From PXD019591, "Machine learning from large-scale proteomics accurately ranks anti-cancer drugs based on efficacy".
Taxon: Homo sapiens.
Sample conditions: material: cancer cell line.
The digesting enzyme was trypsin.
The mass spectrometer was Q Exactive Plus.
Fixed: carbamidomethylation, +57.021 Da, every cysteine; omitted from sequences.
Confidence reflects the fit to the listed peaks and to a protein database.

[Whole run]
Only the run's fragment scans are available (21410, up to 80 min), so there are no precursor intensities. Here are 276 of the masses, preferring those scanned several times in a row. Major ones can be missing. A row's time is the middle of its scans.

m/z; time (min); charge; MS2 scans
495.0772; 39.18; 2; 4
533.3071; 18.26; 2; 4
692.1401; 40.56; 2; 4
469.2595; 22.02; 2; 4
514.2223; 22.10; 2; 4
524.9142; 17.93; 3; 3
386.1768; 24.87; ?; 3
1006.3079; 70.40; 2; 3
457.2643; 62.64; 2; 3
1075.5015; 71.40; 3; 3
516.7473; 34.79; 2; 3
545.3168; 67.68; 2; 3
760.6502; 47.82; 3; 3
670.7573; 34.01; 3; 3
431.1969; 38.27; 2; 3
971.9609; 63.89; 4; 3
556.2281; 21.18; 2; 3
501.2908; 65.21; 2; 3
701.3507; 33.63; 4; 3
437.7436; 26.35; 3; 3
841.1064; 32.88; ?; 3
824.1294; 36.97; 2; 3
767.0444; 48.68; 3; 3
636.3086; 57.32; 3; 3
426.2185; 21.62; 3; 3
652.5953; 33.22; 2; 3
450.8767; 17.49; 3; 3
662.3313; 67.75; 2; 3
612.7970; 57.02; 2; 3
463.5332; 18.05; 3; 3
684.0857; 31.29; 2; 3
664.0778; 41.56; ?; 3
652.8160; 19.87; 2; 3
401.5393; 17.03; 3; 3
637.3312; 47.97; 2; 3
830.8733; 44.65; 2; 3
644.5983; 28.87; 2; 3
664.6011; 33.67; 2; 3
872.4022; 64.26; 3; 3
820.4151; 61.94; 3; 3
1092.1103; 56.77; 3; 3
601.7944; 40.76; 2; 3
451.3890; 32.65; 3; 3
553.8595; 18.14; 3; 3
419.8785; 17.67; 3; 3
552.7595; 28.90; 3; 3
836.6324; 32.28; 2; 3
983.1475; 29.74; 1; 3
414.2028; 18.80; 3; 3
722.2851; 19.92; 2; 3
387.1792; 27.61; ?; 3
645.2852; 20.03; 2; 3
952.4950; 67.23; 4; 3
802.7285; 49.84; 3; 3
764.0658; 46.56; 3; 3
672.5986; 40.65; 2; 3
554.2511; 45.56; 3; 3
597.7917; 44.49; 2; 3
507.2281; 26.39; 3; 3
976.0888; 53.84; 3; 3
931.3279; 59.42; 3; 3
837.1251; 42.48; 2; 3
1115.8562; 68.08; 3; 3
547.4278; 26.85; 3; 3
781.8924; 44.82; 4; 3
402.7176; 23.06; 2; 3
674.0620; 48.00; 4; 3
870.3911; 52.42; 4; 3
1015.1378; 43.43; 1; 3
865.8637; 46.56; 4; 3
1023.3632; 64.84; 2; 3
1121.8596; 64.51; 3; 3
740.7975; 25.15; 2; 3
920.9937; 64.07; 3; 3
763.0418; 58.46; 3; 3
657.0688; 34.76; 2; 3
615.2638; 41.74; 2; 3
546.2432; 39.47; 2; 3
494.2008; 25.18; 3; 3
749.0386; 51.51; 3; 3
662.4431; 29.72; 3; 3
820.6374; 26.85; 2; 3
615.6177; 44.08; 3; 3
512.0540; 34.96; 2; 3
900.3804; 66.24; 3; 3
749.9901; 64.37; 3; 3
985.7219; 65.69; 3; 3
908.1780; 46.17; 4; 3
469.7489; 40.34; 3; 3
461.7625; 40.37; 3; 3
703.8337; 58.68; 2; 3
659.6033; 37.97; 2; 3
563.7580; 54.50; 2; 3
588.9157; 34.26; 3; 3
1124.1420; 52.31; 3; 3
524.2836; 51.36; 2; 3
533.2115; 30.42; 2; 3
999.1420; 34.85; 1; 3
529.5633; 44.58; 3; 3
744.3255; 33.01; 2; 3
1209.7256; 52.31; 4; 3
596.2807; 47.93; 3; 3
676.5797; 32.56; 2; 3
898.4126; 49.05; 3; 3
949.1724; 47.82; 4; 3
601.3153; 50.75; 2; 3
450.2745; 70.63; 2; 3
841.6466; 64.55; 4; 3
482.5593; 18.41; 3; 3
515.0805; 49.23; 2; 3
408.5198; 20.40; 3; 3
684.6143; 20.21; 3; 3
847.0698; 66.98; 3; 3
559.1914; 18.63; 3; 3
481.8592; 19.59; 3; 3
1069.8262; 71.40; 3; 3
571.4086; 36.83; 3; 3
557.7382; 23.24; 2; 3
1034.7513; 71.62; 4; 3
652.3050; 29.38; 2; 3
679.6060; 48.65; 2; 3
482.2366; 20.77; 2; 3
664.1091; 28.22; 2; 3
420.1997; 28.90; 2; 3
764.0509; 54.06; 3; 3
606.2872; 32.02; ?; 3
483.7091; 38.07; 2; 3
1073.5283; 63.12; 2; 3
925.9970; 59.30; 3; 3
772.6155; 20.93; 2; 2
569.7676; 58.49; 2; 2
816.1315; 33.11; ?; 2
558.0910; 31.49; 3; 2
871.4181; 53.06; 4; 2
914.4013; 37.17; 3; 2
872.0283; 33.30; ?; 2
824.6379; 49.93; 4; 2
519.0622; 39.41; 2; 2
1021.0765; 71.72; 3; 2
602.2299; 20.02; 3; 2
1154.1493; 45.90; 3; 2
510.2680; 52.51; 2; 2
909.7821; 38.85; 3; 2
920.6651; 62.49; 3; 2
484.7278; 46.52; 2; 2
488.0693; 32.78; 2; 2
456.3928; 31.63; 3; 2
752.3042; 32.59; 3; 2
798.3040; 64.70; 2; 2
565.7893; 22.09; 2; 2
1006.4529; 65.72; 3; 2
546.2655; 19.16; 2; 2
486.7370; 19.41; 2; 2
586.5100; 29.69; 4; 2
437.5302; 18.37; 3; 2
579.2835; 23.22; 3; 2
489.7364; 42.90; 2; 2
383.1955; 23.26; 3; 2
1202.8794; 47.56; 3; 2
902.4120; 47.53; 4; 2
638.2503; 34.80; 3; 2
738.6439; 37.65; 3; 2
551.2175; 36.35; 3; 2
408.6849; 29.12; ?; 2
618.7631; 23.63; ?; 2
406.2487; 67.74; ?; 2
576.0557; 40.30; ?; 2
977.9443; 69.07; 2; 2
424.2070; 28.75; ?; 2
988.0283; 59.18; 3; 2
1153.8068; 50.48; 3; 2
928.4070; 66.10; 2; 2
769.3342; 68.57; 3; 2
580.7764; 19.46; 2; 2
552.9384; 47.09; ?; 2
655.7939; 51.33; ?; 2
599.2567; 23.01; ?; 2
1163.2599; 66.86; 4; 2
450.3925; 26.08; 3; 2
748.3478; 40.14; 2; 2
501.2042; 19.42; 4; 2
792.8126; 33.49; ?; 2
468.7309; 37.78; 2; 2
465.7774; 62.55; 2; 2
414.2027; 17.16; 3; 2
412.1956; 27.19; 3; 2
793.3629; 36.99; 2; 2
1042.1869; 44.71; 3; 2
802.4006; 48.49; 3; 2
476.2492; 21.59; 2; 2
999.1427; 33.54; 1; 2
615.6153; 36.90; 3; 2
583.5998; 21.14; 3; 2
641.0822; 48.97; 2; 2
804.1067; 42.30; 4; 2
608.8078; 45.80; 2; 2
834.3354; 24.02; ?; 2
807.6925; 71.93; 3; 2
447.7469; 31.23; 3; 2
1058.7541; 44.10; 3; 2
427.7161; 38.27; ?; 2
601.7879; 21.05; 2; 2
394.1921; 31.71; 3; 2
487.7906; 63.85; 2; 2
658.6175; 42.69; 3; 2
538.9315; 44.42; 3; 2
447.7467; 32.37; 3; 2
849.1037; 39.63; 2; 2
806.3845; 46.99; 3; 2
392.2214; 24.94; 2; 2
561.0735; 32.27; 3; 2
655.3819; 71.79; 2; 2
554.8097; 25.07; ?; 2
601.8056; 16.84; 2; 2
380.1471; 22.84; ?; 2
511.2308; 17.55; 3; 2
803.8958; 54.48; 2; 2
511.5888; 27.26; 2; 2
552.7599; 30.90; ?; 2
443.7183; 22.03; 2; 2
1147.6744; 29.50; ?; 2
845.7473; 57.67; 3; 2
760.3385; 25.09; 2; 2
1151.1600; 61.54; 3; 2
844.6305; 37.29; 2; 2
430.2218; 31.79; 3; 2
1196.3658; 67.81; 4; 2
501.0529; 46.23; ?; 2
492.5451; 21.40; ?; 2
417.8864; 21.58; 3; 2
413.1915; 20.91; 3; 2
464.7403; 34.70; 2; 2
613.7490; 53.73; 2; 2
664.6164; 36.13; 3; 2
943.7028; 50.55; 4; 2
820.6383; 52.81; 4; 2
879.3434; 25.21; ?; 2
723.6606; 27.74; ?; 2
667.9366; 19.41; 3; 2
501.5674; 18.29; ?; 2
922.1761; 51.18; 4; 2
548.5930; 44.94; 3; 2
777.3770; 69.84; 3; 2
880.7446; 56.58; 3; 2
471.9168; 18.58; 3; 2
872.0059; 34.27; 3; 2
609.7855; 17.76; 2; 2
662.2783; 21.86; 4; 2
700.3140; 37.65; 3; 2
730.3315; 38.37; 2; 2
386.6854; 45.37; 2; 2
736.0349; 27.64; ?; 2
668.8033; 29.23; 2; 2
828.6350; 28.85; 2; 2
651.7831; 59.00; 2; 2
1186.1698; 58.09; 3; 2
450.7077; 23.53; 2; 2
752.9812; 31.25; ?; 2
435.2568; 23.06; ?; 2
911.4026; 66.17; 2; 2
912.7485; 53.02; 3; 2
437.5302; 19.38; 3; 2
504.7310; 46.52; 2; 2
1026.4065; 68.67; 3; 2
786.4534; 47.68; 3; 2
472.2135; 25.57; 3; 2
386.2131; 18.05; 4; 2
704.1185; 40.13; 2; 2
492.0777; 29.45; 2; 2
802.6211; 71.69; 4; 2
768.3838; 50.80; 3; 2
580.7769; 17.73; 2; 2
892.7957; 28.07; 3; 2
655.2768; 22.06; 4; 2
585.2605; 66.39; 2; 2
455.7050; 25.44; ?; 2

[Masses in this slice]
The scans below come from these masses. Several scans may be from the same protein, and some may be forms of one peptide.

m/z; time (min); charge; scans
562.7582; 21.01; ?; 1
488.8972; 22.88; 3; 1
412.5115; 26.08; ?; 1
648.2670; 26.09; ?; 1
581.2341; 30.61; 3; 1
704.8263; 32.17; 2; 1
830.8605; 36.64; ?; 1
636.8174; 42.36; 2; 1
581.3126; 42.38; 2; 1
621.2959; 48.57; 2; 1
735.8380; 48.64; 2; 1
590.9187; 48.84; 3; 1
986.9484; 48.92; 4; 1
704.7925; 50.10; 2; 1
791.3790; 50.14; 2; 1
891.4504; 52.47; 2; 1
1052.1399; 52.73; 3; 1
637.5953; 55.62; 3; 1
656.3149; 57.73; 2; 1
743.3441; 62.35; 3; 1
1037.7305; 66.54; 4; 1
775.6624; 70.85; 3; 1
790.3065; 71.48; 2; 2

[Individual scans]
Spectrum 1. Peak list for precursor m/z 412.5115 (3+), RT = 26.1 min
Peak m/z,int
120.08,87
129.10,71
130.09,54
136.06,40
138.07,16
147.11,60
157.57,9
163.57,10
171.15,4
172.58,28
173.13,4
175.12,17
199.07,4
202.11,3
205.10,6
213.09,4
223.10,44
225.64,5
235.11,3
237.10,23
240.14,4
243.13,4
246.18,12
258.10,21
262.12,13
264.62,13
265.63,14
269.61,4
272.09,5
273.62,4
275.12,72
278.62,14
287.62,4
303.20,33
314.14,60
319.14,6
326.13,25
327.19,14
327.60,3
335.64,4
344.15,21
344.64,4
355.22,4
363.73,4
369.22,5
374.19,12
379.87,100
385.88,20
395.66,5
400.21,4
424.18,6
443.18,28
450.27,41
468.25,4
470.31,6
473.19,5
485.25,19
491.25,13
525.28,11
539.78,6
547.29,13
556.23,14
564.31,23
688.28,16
Hits:
#1 HHS(+79.97)ETNFGVK (99%)
Fragment ions:
120.08 → F immonium
129.10 → y1-18
130.09 → y1-17
138.07 → b2(2+)
147.11 → y1
172.58 → b3-98(2+)
205.10 → int. FG
225.64 → y4(2+)
237.10 → b4-98(2+)
246.18 → y2
262.12 → int. NF
275.12 → b2
287.62 → b5-98(2+)
303.20 → y3
319.14 → int. NFG
327.60 → b5-18(2+)
344.15 → b3-98
344.64 → b6-98(2+)
450.27 → y4
473.19 → b4-98
547.29 → y5-17
564.31 → y5
688.28 → b6-98

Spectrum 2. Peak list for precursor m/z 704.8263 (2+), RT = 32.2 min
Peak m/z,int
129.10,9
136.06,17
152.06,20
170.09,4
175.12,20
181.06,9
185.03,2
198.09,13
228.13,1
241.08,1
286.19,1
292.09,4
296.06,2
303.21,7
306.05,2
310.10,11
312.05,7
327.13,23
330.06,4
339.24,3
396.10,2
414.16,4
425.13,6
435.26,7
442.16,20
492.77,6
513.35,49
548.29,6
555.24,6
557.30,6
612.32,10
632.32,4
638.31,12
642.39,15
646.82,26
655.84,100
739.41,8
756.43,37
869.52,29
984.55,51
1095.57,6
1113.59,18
Hits:
#1 S(+79.97)QEDLNEPIKR (99%)
Fragment ions:
175.12 → y1
198.09 → b2-98
228.13 → int. LN
286.19 → y2-17
296.06 → b2
303.21 → y2
327.13 → b3-98
339.24 → int. PIK
435.26 → y7(2+)
442.16 → b4-98
492.77 → y8(2+)
513.35 → y4
548.29 → y9-18(2+)
555.24 → b5-98
557.30 → y9(2+)
612.32 → y10-18(2+)
642.39 → y5
655.84 → prec-98(2+)
739.41 → y6-17
756.43 → y6
869.52 → y7
984.55 → y8
1095.57 → y9-18
1113.59 → y9

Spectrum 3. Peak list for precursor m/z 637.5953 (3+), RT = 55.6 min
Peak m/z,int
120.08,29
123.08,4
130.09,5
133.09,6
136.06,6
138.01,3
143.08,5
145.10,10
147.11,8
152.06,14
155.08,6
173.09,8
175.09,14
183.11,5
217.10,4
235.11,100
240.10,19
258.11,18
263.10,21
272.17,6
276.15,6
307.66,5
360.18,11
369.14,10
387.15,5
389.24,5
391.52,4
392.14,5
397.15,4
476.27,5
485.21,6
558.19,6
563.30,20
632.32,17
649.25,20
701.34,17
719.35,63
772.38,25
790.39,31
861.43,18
Hits:
#1 DFEQEMATAASS(+79.97)SSLEK (85%)
#2 DFEQEMATAAS(+79.97)SSSLEK (10%)
Fragment ions under the best match:
120.08 → F immonium
130.09 → y1-17
143.08 → int. AA
145.10 → int. AT-28
147.11 → y1
155.08 → int. AT-18
173.09 → int. AT
235.11 → a2
240.10 → int. EQ-18
258.11 → int. EQ
263.10 → b2
276.15 → y2
360.18 → y7-98(2+)
389.24 → y3
392.14 → b3
476.27 → y4
563.30 → y5
632.32 → y6-98
649.25 → b5
719.35 → y7-98
790.39 → y8-98
861.43 → y9-98

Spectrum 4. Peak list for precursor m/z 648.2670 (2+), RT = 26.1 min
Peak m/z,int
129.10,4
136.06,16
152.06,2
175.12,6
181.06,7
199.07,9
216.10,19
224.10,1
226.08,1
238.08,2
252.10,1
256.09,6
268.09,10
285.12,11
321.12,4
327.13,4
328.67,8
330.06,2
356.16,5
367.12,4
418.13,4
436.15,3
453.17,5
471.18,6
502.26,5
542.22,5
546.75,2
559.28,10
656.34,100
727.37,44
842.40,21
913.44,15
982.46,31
Hits:
#1 SQS(+79.97)ADAPGPTER (99%)
Fragment ions:
175.12 → y1
199.07 → b2-17
216.10 → b2
285.12 → b3-98
328.67 → y6(2+)
356.16 → b4-98
471.18 → b5-98
502.26 → y4
542.22 → b6-98
559.28 → y5
656.34 → y6
727.37 → y7
842.40 → y8
913.44 → y9
982.46 → y10-98

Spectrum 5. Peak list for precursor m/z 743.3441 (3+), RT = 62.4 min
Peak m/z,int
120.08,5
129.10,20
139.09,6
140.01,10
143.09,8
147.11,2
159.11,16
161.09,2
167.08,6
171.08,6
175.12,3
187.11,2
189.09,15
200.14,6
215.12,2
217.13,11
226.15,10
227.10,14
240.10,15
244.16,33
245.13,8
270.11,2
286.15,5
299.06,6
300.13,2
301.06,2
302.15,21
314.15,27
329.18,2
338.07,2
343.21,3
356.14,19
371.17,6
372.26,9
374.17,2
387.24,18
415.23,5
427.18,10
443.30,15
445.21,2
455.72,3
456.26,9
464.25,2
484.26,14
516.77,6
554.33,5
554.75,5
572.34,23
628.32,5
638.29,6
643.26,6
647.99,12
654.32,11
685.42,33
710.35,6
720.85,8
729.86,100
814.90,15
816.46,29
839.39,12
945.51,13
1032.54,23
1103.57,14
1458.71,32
Hits:
#1 STS(+79.97)PFGIPEEASEMLEAKPK (95%)
Fragment ions:
120.08 → F immonium
129.10 → y1-18
147.11 → y1
161.09 → a2
171.08 → b2-18
189.09 → b2
200.14 → int. AK
217.13 → int. PF-28
226.15 → y2-18
227.10 → int. PE
244.16 → y2
245.13 → int. PF
302.15 → int. PFG
329.18 → int. EAK
338.07 → b3-18
343.21 → y6(2+)
356.14 → int. PEE
372.26 → y3
374.17 → int. EML
415.23 → int. PFGI
427.18 → int. PEEA
443.30 → y4
445.21 → int. MLEA
464.25 → y8-18(2+)
516.77 → y9(2+)
554.33 → y5-18
572.34 → y5
643.26 → int. PEEASE
685.42 → y6
720.85 → y13-18(2+)
729.86 → y13(2+)
814.90 → y15(2+)
816.46 → y7
1032.54 → y9
1103.57 → y10
1458.71 → y13

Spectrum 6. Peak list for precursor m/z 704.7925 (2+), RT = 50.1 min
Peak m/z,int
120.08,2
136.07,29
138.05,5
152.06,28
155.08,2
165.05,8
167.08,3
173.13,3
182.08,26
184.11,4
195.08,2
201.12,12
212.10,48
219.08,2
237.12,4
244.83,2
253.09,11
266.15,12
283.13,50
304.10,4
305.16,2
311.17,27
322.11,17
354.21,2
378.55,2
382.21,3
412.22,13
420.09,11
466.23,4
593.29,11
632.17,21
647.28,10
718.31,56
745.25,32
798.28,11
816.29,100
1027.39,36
Hits:
#1 HDS(+79.97)PDLAPNVTY (99%)
Fragment ions:
173.13 → int. VT-28
182.08 → y1
184.11 → int. PN-28
201.12 → int. VT
212.10 → int. PN
253.09 → b2
283.13 → y2
311.17 → int. PNV
322.11 → b3-98
382.21 → int. APNV
412.22 → int. PNVT
420.09 → b3
593.29 → y5
632.17 → b5
647.28 → b6-98
718.31 → b7-98
745.25 → b6
798.28 → b7-18
816.29 → b7
1027.39 → b9

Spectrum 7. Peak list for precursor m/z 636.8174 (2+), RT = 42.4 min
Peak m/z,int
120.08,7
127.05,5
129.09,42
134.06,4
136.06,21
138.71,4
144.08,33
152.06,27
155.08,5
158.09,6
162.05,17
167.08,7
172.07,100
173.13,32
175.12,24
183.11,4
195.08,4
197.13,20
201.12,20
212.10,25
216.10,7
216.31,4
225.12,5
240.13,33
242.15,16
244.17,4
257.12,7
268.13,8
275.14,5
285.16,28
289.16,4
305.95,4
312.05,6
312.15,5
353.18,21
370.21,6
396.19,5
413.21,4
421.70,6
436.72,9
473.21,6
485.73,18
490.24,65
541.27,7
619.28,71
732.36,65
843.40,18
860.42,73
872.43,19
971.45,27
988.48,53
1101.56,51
Hits:
#1 (+43.01)-QIQQLESNNR (90%)
Fragment ions:
144.08 → a1
158.09 → y1-17
172.07 → b1
175.12 → y1
242.15 → int. IQ
257.12 → int. QQ
268.13 → b2-17
285.16 → b2
289.16 → y2
370.21 → int. IQQ
396.19 → b3-17
413.21 → b3
421.70 → y7-18(2+)
473.21 → y4-17
485.73 → y8-18(2+)
490.24 → y4
541.27 → b4
619.28 → y5
732.36 → y6
843.40 → y7-17
860.42 → y7
971.45 → y8-17
988.48 → y8
1101.56 → y9

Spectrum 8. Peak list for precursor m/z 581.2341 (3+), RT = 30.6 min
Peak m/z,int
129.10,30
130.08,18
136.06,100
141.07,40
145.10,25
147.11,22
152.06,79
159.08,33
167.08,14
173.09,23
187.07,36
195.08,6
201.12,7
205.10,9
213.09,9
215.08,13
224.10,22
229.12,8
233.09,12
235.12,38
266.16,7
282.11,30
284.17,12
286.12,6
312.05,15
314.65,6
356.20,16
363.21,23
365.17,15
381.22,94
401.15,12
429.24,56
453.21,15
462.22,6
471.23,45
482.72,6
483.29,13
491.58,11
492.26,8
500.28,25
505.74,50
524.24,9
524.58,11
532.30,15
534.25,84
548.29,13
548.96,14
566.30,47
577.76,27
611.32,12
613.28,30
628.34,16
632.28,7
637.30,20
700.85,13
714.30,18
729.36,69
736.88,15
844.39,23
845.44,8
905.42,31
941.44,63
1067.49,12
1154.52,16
Hits:
#1 ADMTASGS(+79.97)PDYGQPHK (99%)
Fragment ions:
129.10 → y1-18
130.08 → y1-17
145.10 → int. TA-28
147.11 → y1
159.08 → a2
173.09 → int. TA
187.07 → b2
205.10 → int. MT-28
213.09 → int. PD
215.08 → int. MT-18
233.09 → int. MT
235.12 → int. PH
266.16 → y2-18
284.17 → y2
363.21 → y3-18
381.22 → y3
401.15 → b4-18
462.22 → y8-18(2+)
471.23 → y8(2+)
492.26 → y4-17
505.74 → y9-98(2+)
534.25 → y10-98(2+)
566.30 → y5
577.76 → y11-98(2+)
613.28 → y12-98(2+)
729.36 → y6
844.39 → y7
941.44 → y8
1067.49 → y10-98
1154.52 → y11-98

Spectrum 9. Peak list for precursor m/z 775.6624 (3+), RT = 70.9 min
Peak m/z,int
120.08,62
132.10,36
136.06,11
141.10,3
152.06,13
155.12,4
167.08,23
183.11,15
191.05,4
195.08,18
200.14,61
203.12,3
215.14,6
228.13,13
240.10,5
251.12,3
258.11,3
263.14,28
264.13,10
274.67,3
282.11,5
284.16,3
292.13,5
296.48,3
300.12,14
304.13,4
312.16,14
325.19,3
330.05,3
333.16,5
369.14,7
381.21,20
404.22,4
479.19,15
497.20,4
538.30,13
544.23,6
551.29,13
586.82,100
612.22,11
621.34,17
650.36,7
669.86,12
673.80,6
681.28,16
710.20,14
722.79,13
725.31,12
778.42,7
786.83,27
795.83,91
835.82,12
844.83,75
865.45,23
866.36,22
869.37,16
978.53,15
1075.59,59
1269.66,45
Hits:
#1 NLPSDS(+79.97)QDLGQHGLEEDFML (30%)
#2 NLPS(+79.97)DSQDLGQHGLEEDFML (30%)
Fragment ions under the best match:
120.08 → F immonium
132.10 → y1
200.14 → a2
228.13 → b2
263.14 → y2
325.19 → b3

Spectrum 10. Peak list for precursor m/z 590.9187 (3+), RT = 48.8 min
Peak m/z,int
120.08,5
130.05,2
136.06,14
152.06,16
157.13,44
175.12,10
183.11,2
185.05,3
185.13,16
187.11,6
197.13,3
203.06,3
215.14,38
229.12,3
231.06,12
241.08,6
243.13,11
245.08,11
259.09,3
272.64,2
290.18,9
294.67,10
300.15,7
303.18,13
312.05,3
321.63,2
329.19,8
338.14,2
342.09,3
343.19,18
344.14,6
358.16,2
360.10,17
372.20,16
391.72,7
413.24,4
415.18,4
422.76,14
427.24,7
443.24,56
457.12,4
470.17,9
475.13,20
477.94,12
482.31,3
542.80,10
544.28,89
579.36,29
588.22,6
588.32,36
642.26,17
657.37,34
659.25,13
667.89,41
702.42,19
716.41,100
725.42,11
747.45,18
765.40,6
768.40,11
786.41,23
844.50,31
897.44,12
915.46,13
Hits:
#1 ALDDEDVEELTAS(+79.97)QR (99%)
Fragment ions:
157.13 → a2
175.12 → y1
185.13 → b2
272.64 → y5-98(2+)
300.15 → b3
303.18 → y2
321.63 → y5(2+)
342.09 → int. DDE-18
344.14 → int. LDD
358.16 → int. VEE
360.10 → int. DDE
372.20 → y3-98
415.18 → b4
443.24 → y4-98
470.17 → y3
475.13 → int. DDED
544.28 → y5-98
642.26 → y5
657.37 → y6-98
659.25 → b6
786.41 → y7-98

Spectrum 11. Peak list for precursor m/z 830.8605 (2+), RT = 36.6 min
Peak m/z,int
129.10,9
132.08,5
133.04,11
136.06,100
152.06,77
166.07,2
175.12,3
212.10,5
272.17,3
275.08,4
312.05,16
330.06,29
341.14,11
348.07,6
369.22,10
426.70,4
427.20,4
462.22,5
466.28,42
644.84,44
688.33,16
Hits:
#1 GGCPGGEATLS(+79.97)QPPPR (50%)
#2 GGCPGGEAT(+79.97)LSQPPPR (40%)
Fragment ions under the best match:
133.04 → C(cam) immonium
175.12 → y1
212.10 → int. PGG
272.17 → y2
275.08 → b3
341.14 → int. PGGE
369.22 → y3
466.28 → y4
644.84 → y13-98(2+)

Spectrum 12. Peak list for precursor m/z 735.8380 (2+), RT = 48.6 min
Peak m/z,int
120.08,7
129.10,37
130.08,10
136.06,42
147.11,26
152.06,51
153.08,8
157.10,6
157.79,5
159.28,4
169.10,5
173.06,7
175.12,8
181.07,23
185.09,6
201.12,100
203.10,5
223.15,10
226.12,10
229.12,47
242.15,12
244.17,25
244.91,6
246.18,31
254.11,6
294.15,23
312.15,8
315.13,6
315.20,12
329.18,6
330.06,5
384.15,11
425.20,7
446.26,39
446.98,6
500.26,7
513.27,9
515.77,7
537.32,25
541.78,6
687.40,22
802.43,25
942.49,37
Hits:
#1 DITTS(+79.97)ADQIAEVK (90%)
Fragment ions:
129.10 → y1-18
130.08 → y1-17
147.11 → y1
185.09 → int. TT-18
201.12 → a2
203.10 → int. TT
229.12 → b2
242.15 → int. QI
246.18 → y2
312.15 → b3-18
315.13 → int. ADQ
446.26 → y4
687.40 → y6
802.43 → y7
942.49 → y9-98

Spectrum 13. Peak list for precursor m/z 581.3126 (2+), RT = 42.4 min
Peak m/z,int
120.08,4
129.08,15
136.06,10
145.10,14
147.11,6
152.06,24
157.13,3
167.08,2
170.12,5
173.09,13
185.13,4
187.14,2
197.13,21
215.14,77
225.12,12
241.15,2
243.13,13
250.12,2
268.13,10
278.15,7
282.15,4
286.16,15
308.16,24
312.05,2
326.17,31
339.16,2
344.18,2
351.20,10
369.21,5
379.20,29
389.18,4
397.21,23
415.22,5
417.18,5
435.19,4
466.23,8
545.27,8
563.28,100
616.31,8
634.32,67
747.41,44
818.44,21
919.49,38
Hits:
#1 EITALAPSTMK (99%)
Fragment ions:
145.10 → int. TA-28
147.11 → y1
157.13 → int. AL-28
173.09 → int. TA
185.13 → int. AL
215.14 → a2
225.12 → b2-18
243.13 → b2
278.15 → y2
282.15 → y5(2+)
326.17 → b3-18
344.18 → b3
369.21 → int. LAPS
379.20 → y3
397.21 → b4-18
415.22 → b4
417.18 → int. PSTM
466.23 → y4
545.27 → y5-18
563.28 → y5
616.31 → y6-18
634.32 → y6
747.41 → y7
818.44 → y8
919.49 → y9

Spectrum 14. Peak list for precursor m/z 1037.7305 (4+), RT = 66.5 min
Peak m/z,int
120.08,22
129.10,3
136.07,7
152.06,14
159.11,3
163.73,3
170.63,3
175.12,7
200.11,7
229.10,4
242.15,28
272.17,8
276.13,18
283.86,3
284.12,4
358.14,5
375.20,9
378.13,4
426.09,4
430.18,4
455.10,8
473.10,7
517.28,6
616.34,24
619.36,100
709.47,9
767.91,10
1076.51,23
Hits:
#1 LQFQVPEGLCASS(+79.97)PTLTSPMEYPS(+79.97)PVNSLHTPPLHR (10%)
#2 LQFQVPEGLCASSPTLTS(+79.97)PMEYPS(+79.97)PVNSLHTPPLHR (10%)
#3 LQFQVPEGLCASS(+79.97)PTLTSPMEYPSPVNSLHT(+79.97)PPLHR (5%)
#4 LQFQVPEGLCASS(+79.97)PTLTSPMEYPSPVNS(+79.97)LHTPPLHR (5%)
Fragment ions under the best match:
120.08 → F immonium
175.12 → y1
229.10 → int. PM
242.15 → b2
276.13 → int. QF
284.12 → int. PEG
358.14 → int. PME
375.20 → int. FQV
517.28 → b4
616.34 → b5
619.36 → y5
1076.51 → y18(2+)

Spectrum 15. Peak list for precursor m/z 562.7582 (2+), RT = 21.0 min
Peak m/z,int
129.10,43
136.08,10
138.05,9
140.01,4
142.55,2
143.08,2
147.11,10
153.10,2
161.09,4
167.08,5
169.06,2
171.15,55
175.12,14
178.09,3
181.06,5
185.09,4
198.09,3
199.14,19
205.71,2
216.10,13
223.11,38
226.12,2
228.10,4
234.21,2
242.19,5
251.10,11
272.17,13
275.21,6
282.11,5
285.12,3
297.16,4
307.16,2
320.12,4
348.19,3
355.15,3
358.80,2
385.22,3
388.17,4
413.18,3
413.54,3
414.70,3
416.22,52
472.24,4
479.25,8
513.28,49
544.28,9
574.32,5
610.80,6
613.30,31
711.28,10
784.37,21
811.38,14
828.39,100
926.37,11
Hits:
#1 VVSQS(+79.97)QPGSR (99%)
Fragment ions:
171.15 → a2
175.12 → y1
198.09 → int. SQ-18
199.14 → b2
216.10 → int. SQ
226.12 → int. QP
307.16 → y6-98(2+)
414.70 → y8-98(2+)
416.22 → y4
544.28 → y5
613.30 → y6-98
711.28 → y6
828.39 → y8-98
926.37 → y8

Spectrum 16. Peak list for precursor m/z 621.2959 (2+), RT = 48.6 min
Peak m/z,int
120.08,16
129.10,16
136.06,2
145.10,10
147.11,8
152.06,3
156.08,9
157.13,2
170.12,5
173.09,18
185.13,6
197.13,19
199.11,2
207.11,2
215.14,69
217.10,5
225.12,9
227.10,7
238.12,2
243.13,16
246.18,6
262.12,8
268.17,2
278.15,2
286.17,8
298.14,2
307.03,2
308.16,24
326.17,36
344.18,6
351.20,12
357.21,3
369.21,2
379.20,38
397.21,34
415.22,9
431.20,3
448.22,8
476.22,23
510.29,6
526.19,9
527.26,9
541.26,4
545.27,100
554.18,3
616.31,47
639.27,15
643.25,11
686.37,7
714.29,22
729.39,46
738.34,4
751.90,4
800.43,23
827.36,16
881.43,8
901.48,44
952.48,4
Against scan 13, the neutral mass is about 79.97 Da heavier. Recurring here: that scan's b2, b3, b4, y1, y2 and y3. Moved by the same mass: scan 13's y5 to 643.25, y6 to 714.29, y7 to 827.36.
Hits:
#1 EITALAPS(+79.97)TMK (85%)
#2 EITALAPST(+79.97)MK (10%)
Fragment ions under the best match:
145.10 → int. TA-28
147.11 → y1
157.13 → int. AL-28
173.09 → int. TA
185.13 → int. AL
215.14 → a2
225.12 → b2-18
243.13 → b2
268.17 → int. ITA-18
278.15 → y2
286.17 → int. ITA
326.17 → b3-18
344.18 → b3
357.21 → int. TALA
379.20 → y3
397.21 → b4-18
415.22 → b4
448.22 → y4-98
510.29 → b5-18
545.27 → y5-98
616.31 → y6-98
643.25 → y5
714.29 → y6
729.39 → y7-98
800.43 → y8-98
827.36 → y7
901.48 → y9-98

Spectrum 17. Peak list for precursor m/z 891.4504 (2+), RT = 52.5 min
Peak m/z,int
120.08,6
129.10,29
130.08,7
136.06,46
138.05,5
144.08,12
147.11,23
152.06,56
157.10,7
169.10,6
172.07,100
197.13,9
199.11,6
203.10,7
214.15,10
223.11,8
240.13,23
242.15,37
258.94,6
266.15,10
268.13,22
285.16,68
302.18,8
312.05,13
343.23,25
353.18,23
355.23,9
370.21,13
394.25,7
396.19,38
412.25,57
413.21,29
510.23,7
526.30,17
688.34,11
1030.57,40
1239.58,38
Hits: unassigned

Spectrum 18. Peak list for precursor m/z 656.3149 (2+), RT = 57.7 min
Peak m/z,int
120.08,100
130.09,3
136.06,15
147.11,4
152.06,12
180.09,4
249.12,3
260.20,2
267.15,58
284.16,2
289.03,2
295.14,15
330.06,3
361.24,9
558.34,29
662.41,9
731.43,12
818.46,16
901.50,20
Hits:
#1 FFTSS(+79.97)TSLTLK (80%)
#2 FFTS(+79.97)STSLTLK (10%)
Fragment ions under the best match:
120.08 → F immonium
130.09 → y1-17
147.11 → y1
249.12 → int. FT
260.20 → y2
267.15 → a2
295.14 → b2
361.24 → y3
662.41 → y6
731.43 → y7-98
818.46 → y8-98

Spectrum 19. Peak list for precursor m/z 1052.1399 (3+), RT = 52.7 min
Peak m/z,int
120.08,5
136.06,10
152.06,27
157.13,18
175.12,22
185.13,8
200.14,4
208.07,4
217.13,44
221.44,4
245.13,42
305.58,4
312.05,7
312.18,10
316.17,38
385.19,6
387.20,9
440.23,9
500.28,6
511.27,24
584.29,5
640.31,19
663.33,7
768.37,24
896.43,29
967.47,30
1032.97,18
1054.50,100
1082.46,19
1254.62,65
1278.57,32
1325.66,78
Hits:
#1 ALPFASTSSEGSNS(+79.97)ADNIASLSAQQEAQHR (40%)
#2 ALPFASTSSEGS(+79.97)NSADNIASLSAQQEAQHR (35%)
#3 ALPFASTSS(+79.97)EGSNSADNIASLSAQQEAQHR (5%)
#4 ALPFASTS(+79.97)SEGSNSADNIASLSAQQEAQHR (5%)
Fragment ions under the best match:
120.08 → F immonium
157.13 → a2
175.12 → y1
185.13 → b2
217.13 → int. PF-28
245.13 → int. PF
312.18 → y2
316.17 → int. PFA
440.23 → y3
500.28 → b5
511.27 → y4
640.31 → y5
663.33 → y12(2+)
768.37 → y6
896.43 → y7
967.47 → y8
1054.50 → y9
1082.46 → y20(2+)
1254.62 → y11
1325.66 → y12

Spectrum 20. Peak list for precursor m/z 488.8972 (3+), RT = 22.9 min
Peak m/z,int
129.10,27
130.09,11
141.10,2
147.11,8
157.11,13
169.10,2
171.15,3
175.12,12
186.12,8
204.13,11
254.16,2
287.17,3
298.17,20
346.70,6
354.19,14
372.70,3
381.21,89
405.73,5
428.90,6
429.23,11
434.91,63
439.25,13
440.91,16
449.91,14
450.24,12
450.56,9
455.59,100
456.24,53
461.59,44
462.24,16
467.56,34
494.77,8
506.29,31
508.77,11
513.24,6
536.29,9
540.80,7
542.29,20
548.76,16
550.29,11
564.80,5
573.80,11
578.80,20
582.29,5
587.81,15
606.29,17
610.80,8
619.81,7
Hits:
#1 RPAGGRPS(+79.97)PSAM(+15.99)GK (99%)
Fragment ions:
129.10 → y1-18
130.09 → y1-17
147.11 → y1
186.12 → y2-18
204.13 → y2
254.16 → b2
287.17 → y3-64
298.17 → b6(2+)
346.70 → b7(2+)
381.21 → b8-98(2+)
456.24 → prec-98(3+)
467.56 → prec-64(3+)
508.77 → b11-98(2+)
513.24 → b10-18(2+)
536.29 → int. PAGGRP
542.29 → y6-64
548.76 → b11-18(2+)
582.29 → b12-98(2+)
606.29 → y6
610.80 → b13-98(2+)

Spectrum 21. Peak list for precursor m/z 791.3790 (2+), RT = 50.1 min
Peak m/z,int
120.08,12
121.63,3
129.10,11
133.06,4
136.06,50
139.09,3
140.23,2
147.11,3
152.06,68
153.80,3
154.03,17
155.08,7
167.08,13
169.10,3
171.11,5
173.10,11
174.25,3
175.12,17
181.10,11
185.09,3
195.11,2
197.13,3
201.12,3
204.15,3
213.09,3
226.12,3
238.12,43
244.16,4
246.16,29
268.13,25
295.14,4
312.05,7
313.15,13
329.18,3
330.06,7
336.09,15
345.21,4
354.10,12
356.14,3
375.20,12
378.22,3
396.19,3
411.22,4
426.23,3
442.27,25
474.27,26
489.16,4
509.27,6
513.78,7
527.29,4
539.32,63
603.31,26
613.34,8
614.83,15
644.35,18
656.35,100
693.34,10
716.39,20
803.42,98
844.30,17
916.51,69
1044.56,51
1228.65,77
Hits:
#1 ATT(+79.97)PSQLSIEVEAR (95%)
Fragment ions:
155.08 → b2-18
167.08 → int. PS-18
175.12 → y1
185.09 → int. PS
201.12 → int. LS
246.16 → y2
295.14 → int. PSQ-18
313.15 → int. PSQ
329.18 → int. SQL
336.09 → b3-18
354.10 → b3
375.20 → y3
426.23 → int. PSQL
442.27 → int. QLSI
474.27 → y4
513.78 → y9-18(2+)
603.31 → y5
614.83 → y11(2+)
656.35 → y12-98(2+)
716.39 → y6
803.42 → y7
916.51 → y8
1044.56 → y9
1228.65 → y11

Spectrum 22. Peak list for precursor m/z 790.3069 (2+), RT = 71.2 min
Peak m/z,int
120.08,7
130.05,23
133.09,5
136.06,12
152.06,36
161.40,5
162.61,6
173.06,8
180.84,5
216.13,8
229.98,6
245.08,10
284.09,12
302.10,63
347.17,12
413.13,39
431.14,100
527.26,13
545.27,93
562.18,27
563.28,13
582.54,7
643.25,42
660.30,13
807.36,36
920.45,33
Hits:
#1 (+42.01)-SGDEMIFDPTMS(+79.97)K (95%)
Fragment ions:
120.08 → F immonium
130.05 → b1
173.06 → int. GD
216.13 → y2-98
245.08 → int. DE
284.09 → b3-18
302.10 → b3
347.17 → y3-98
413.13 → b4-18
431.14 → b4
545.27 → y5-98
562.18 → b5
643.25 → y5
660.30 → y6-98
807.36 → y7-98
920.45 → y8-98

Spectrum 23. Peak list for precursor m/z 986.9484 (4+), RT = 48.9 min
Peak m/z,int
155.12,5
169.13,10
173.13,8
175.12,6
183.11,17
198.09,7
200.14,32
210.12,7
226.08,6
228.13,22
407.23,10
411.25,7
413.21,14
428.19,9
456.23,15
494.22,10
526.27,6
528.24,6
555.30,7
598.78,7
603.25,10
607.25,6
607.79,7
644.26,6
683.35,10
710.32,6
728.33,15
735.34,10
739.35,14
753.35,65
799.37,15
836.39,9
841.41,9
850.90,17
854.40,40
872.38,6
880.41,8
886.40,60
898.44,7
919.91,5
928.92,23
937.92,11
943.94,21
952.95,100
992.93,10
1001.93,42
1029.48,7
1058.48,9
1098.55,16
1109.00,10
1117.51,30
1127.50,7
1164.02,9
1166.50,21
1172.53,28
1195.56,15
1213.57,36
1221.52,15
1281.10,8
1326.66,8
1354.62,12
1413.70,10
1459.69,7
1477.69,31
Hits:
#1 QVPVMQGTGMQGASIQGGSQPGGFS(+79.97)PGQNQVTPQDHEK (90%)
Fragment ions:
200.14 → a2
210.12 → b2-18
228.13 → b2
407.23 → b4-17
413.21 → y3
456.23 → int. PVMQ
528.24 → y4
555.30 → b5
607.25 → int. PQDHE
683.35 → b6
735.34 → y6-18
739.35 → y13(2+)
753.35 → y6
836.39 → y7-18
841.41 → b8
854.40 → y7
898.44 → b9
952.95 → y18-98(2+)
992.93 → y18-18(2+)
1001.93 → y18(2+)
1029.48 → b10
1117.51 → y22-98(2+)
1166.50 → y22(2+)
1195.56 → y10
1221.52 → y23-18(2+)
1354.62 → b14-18
1459.69 → y13-18
1477.69 → y13

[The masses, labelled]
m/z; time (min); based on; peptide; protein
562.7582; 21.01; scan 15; VVSQS(+79.97)QPGSR; a variant or close relative of CLASP1
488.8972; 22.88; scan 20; RPAGGRPS(+79.97)PSAM(+15.99)GK; LARP4B
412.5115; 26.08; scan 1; HHS(+79.97)ETNFGVK; NHSL2
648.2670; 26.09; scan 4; SQS(+79.97)ADAPGPTER; HOMER3
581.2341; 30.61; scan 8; ADMTASGS(+79.97)PDYGQPHK; FLI1
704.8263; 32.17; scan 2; S(+79.97)QEDLNEPIKR; CLASP1
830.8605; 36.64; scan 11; GGCPGGEATLS(+79.97)QPPPR (site uncertain); BTF3
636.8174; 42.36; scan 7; (+43.01)-QIQQLESNNR; ROCK2
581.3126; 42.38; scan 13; EITALAPSTMK; ACTB (or a close relative)
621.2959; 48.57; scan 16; EITALAPS(+79.97)TMK (site uncertain); ACTB (or a close relative)
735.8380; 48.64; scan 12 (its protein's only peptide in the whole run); DITTS(+79.97)ADQIAEVK; SSH2 (rests on one peptide)
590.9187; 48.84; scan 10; ALDDEDVEELTAS(+79.97)QR; MCM2
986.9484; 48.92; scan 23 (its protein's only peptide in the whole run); QVPVMQGTGMQGASIQGGSQPGGFS(+79.97)PGQNQVTPQDHEK; CSTF2 (rests on one peptide)
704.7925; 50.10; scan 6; HDS(+79.97)PDLAPNVTY; BUD13
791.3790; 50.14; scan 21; ATT(+79.97)PSQLSIEVEAR; NHSL2
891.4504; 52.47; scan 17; unknown; -
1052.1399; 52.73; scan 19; ALPFASTSSEGSNS(+79.97)ADNIASLSAQQEAQHR (site uncertain); NHSL2
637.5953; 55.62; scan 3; DFEQEMATAASS(+79.97)SSLEK (site uncertain); ACTB (or a close relative)
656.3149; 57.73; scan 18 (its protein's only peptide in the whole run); FFTSS(+79.97)TSLTLK (site uncertain); NUP88 (rests on one peptide)
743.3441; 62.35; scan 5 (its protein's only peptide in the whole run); STS(+79.97)PFGIPEEASEMLEAKPK; GPRASP2 (rests on one peptide)
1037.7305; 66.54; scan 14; LQFQVPEGLCASS(+79.97)PTLTSPMEYPS(+79.97)PVNSLHTPPLHR (only a guess); PTK2B, if the peptide is right
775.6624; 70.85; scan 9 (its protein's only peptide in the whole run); NLPSDS(+79.97)QDLGQHGLEEDFML (only a guess); SRGN, if the peptide is right (rests on one peptide)
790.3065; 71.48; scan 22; (+42.01)-SGDEMIFDPTMS(+79.97)K; EIF2S2

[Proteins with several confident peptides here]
- Scans 1, 19 and 21: 3 peptides of NHS-like protein 2 (NHSL2, Q5HYW2). These scans cover residues 523-552, 684-697 and 799-808 of its 1225 residues.
- Scans 2 and 15: 2 peptides of CLIP-associating protein 1 (CLASP1, Q7Z460) or of its close relatives.
- Scans 3, 13 and 16: 2 peptides of Actin, cytoplasmic 1 (ACTB, P60709). These scans cover residues 222-238 and 316-326 of its 375 residues. Each could also come from a close relative.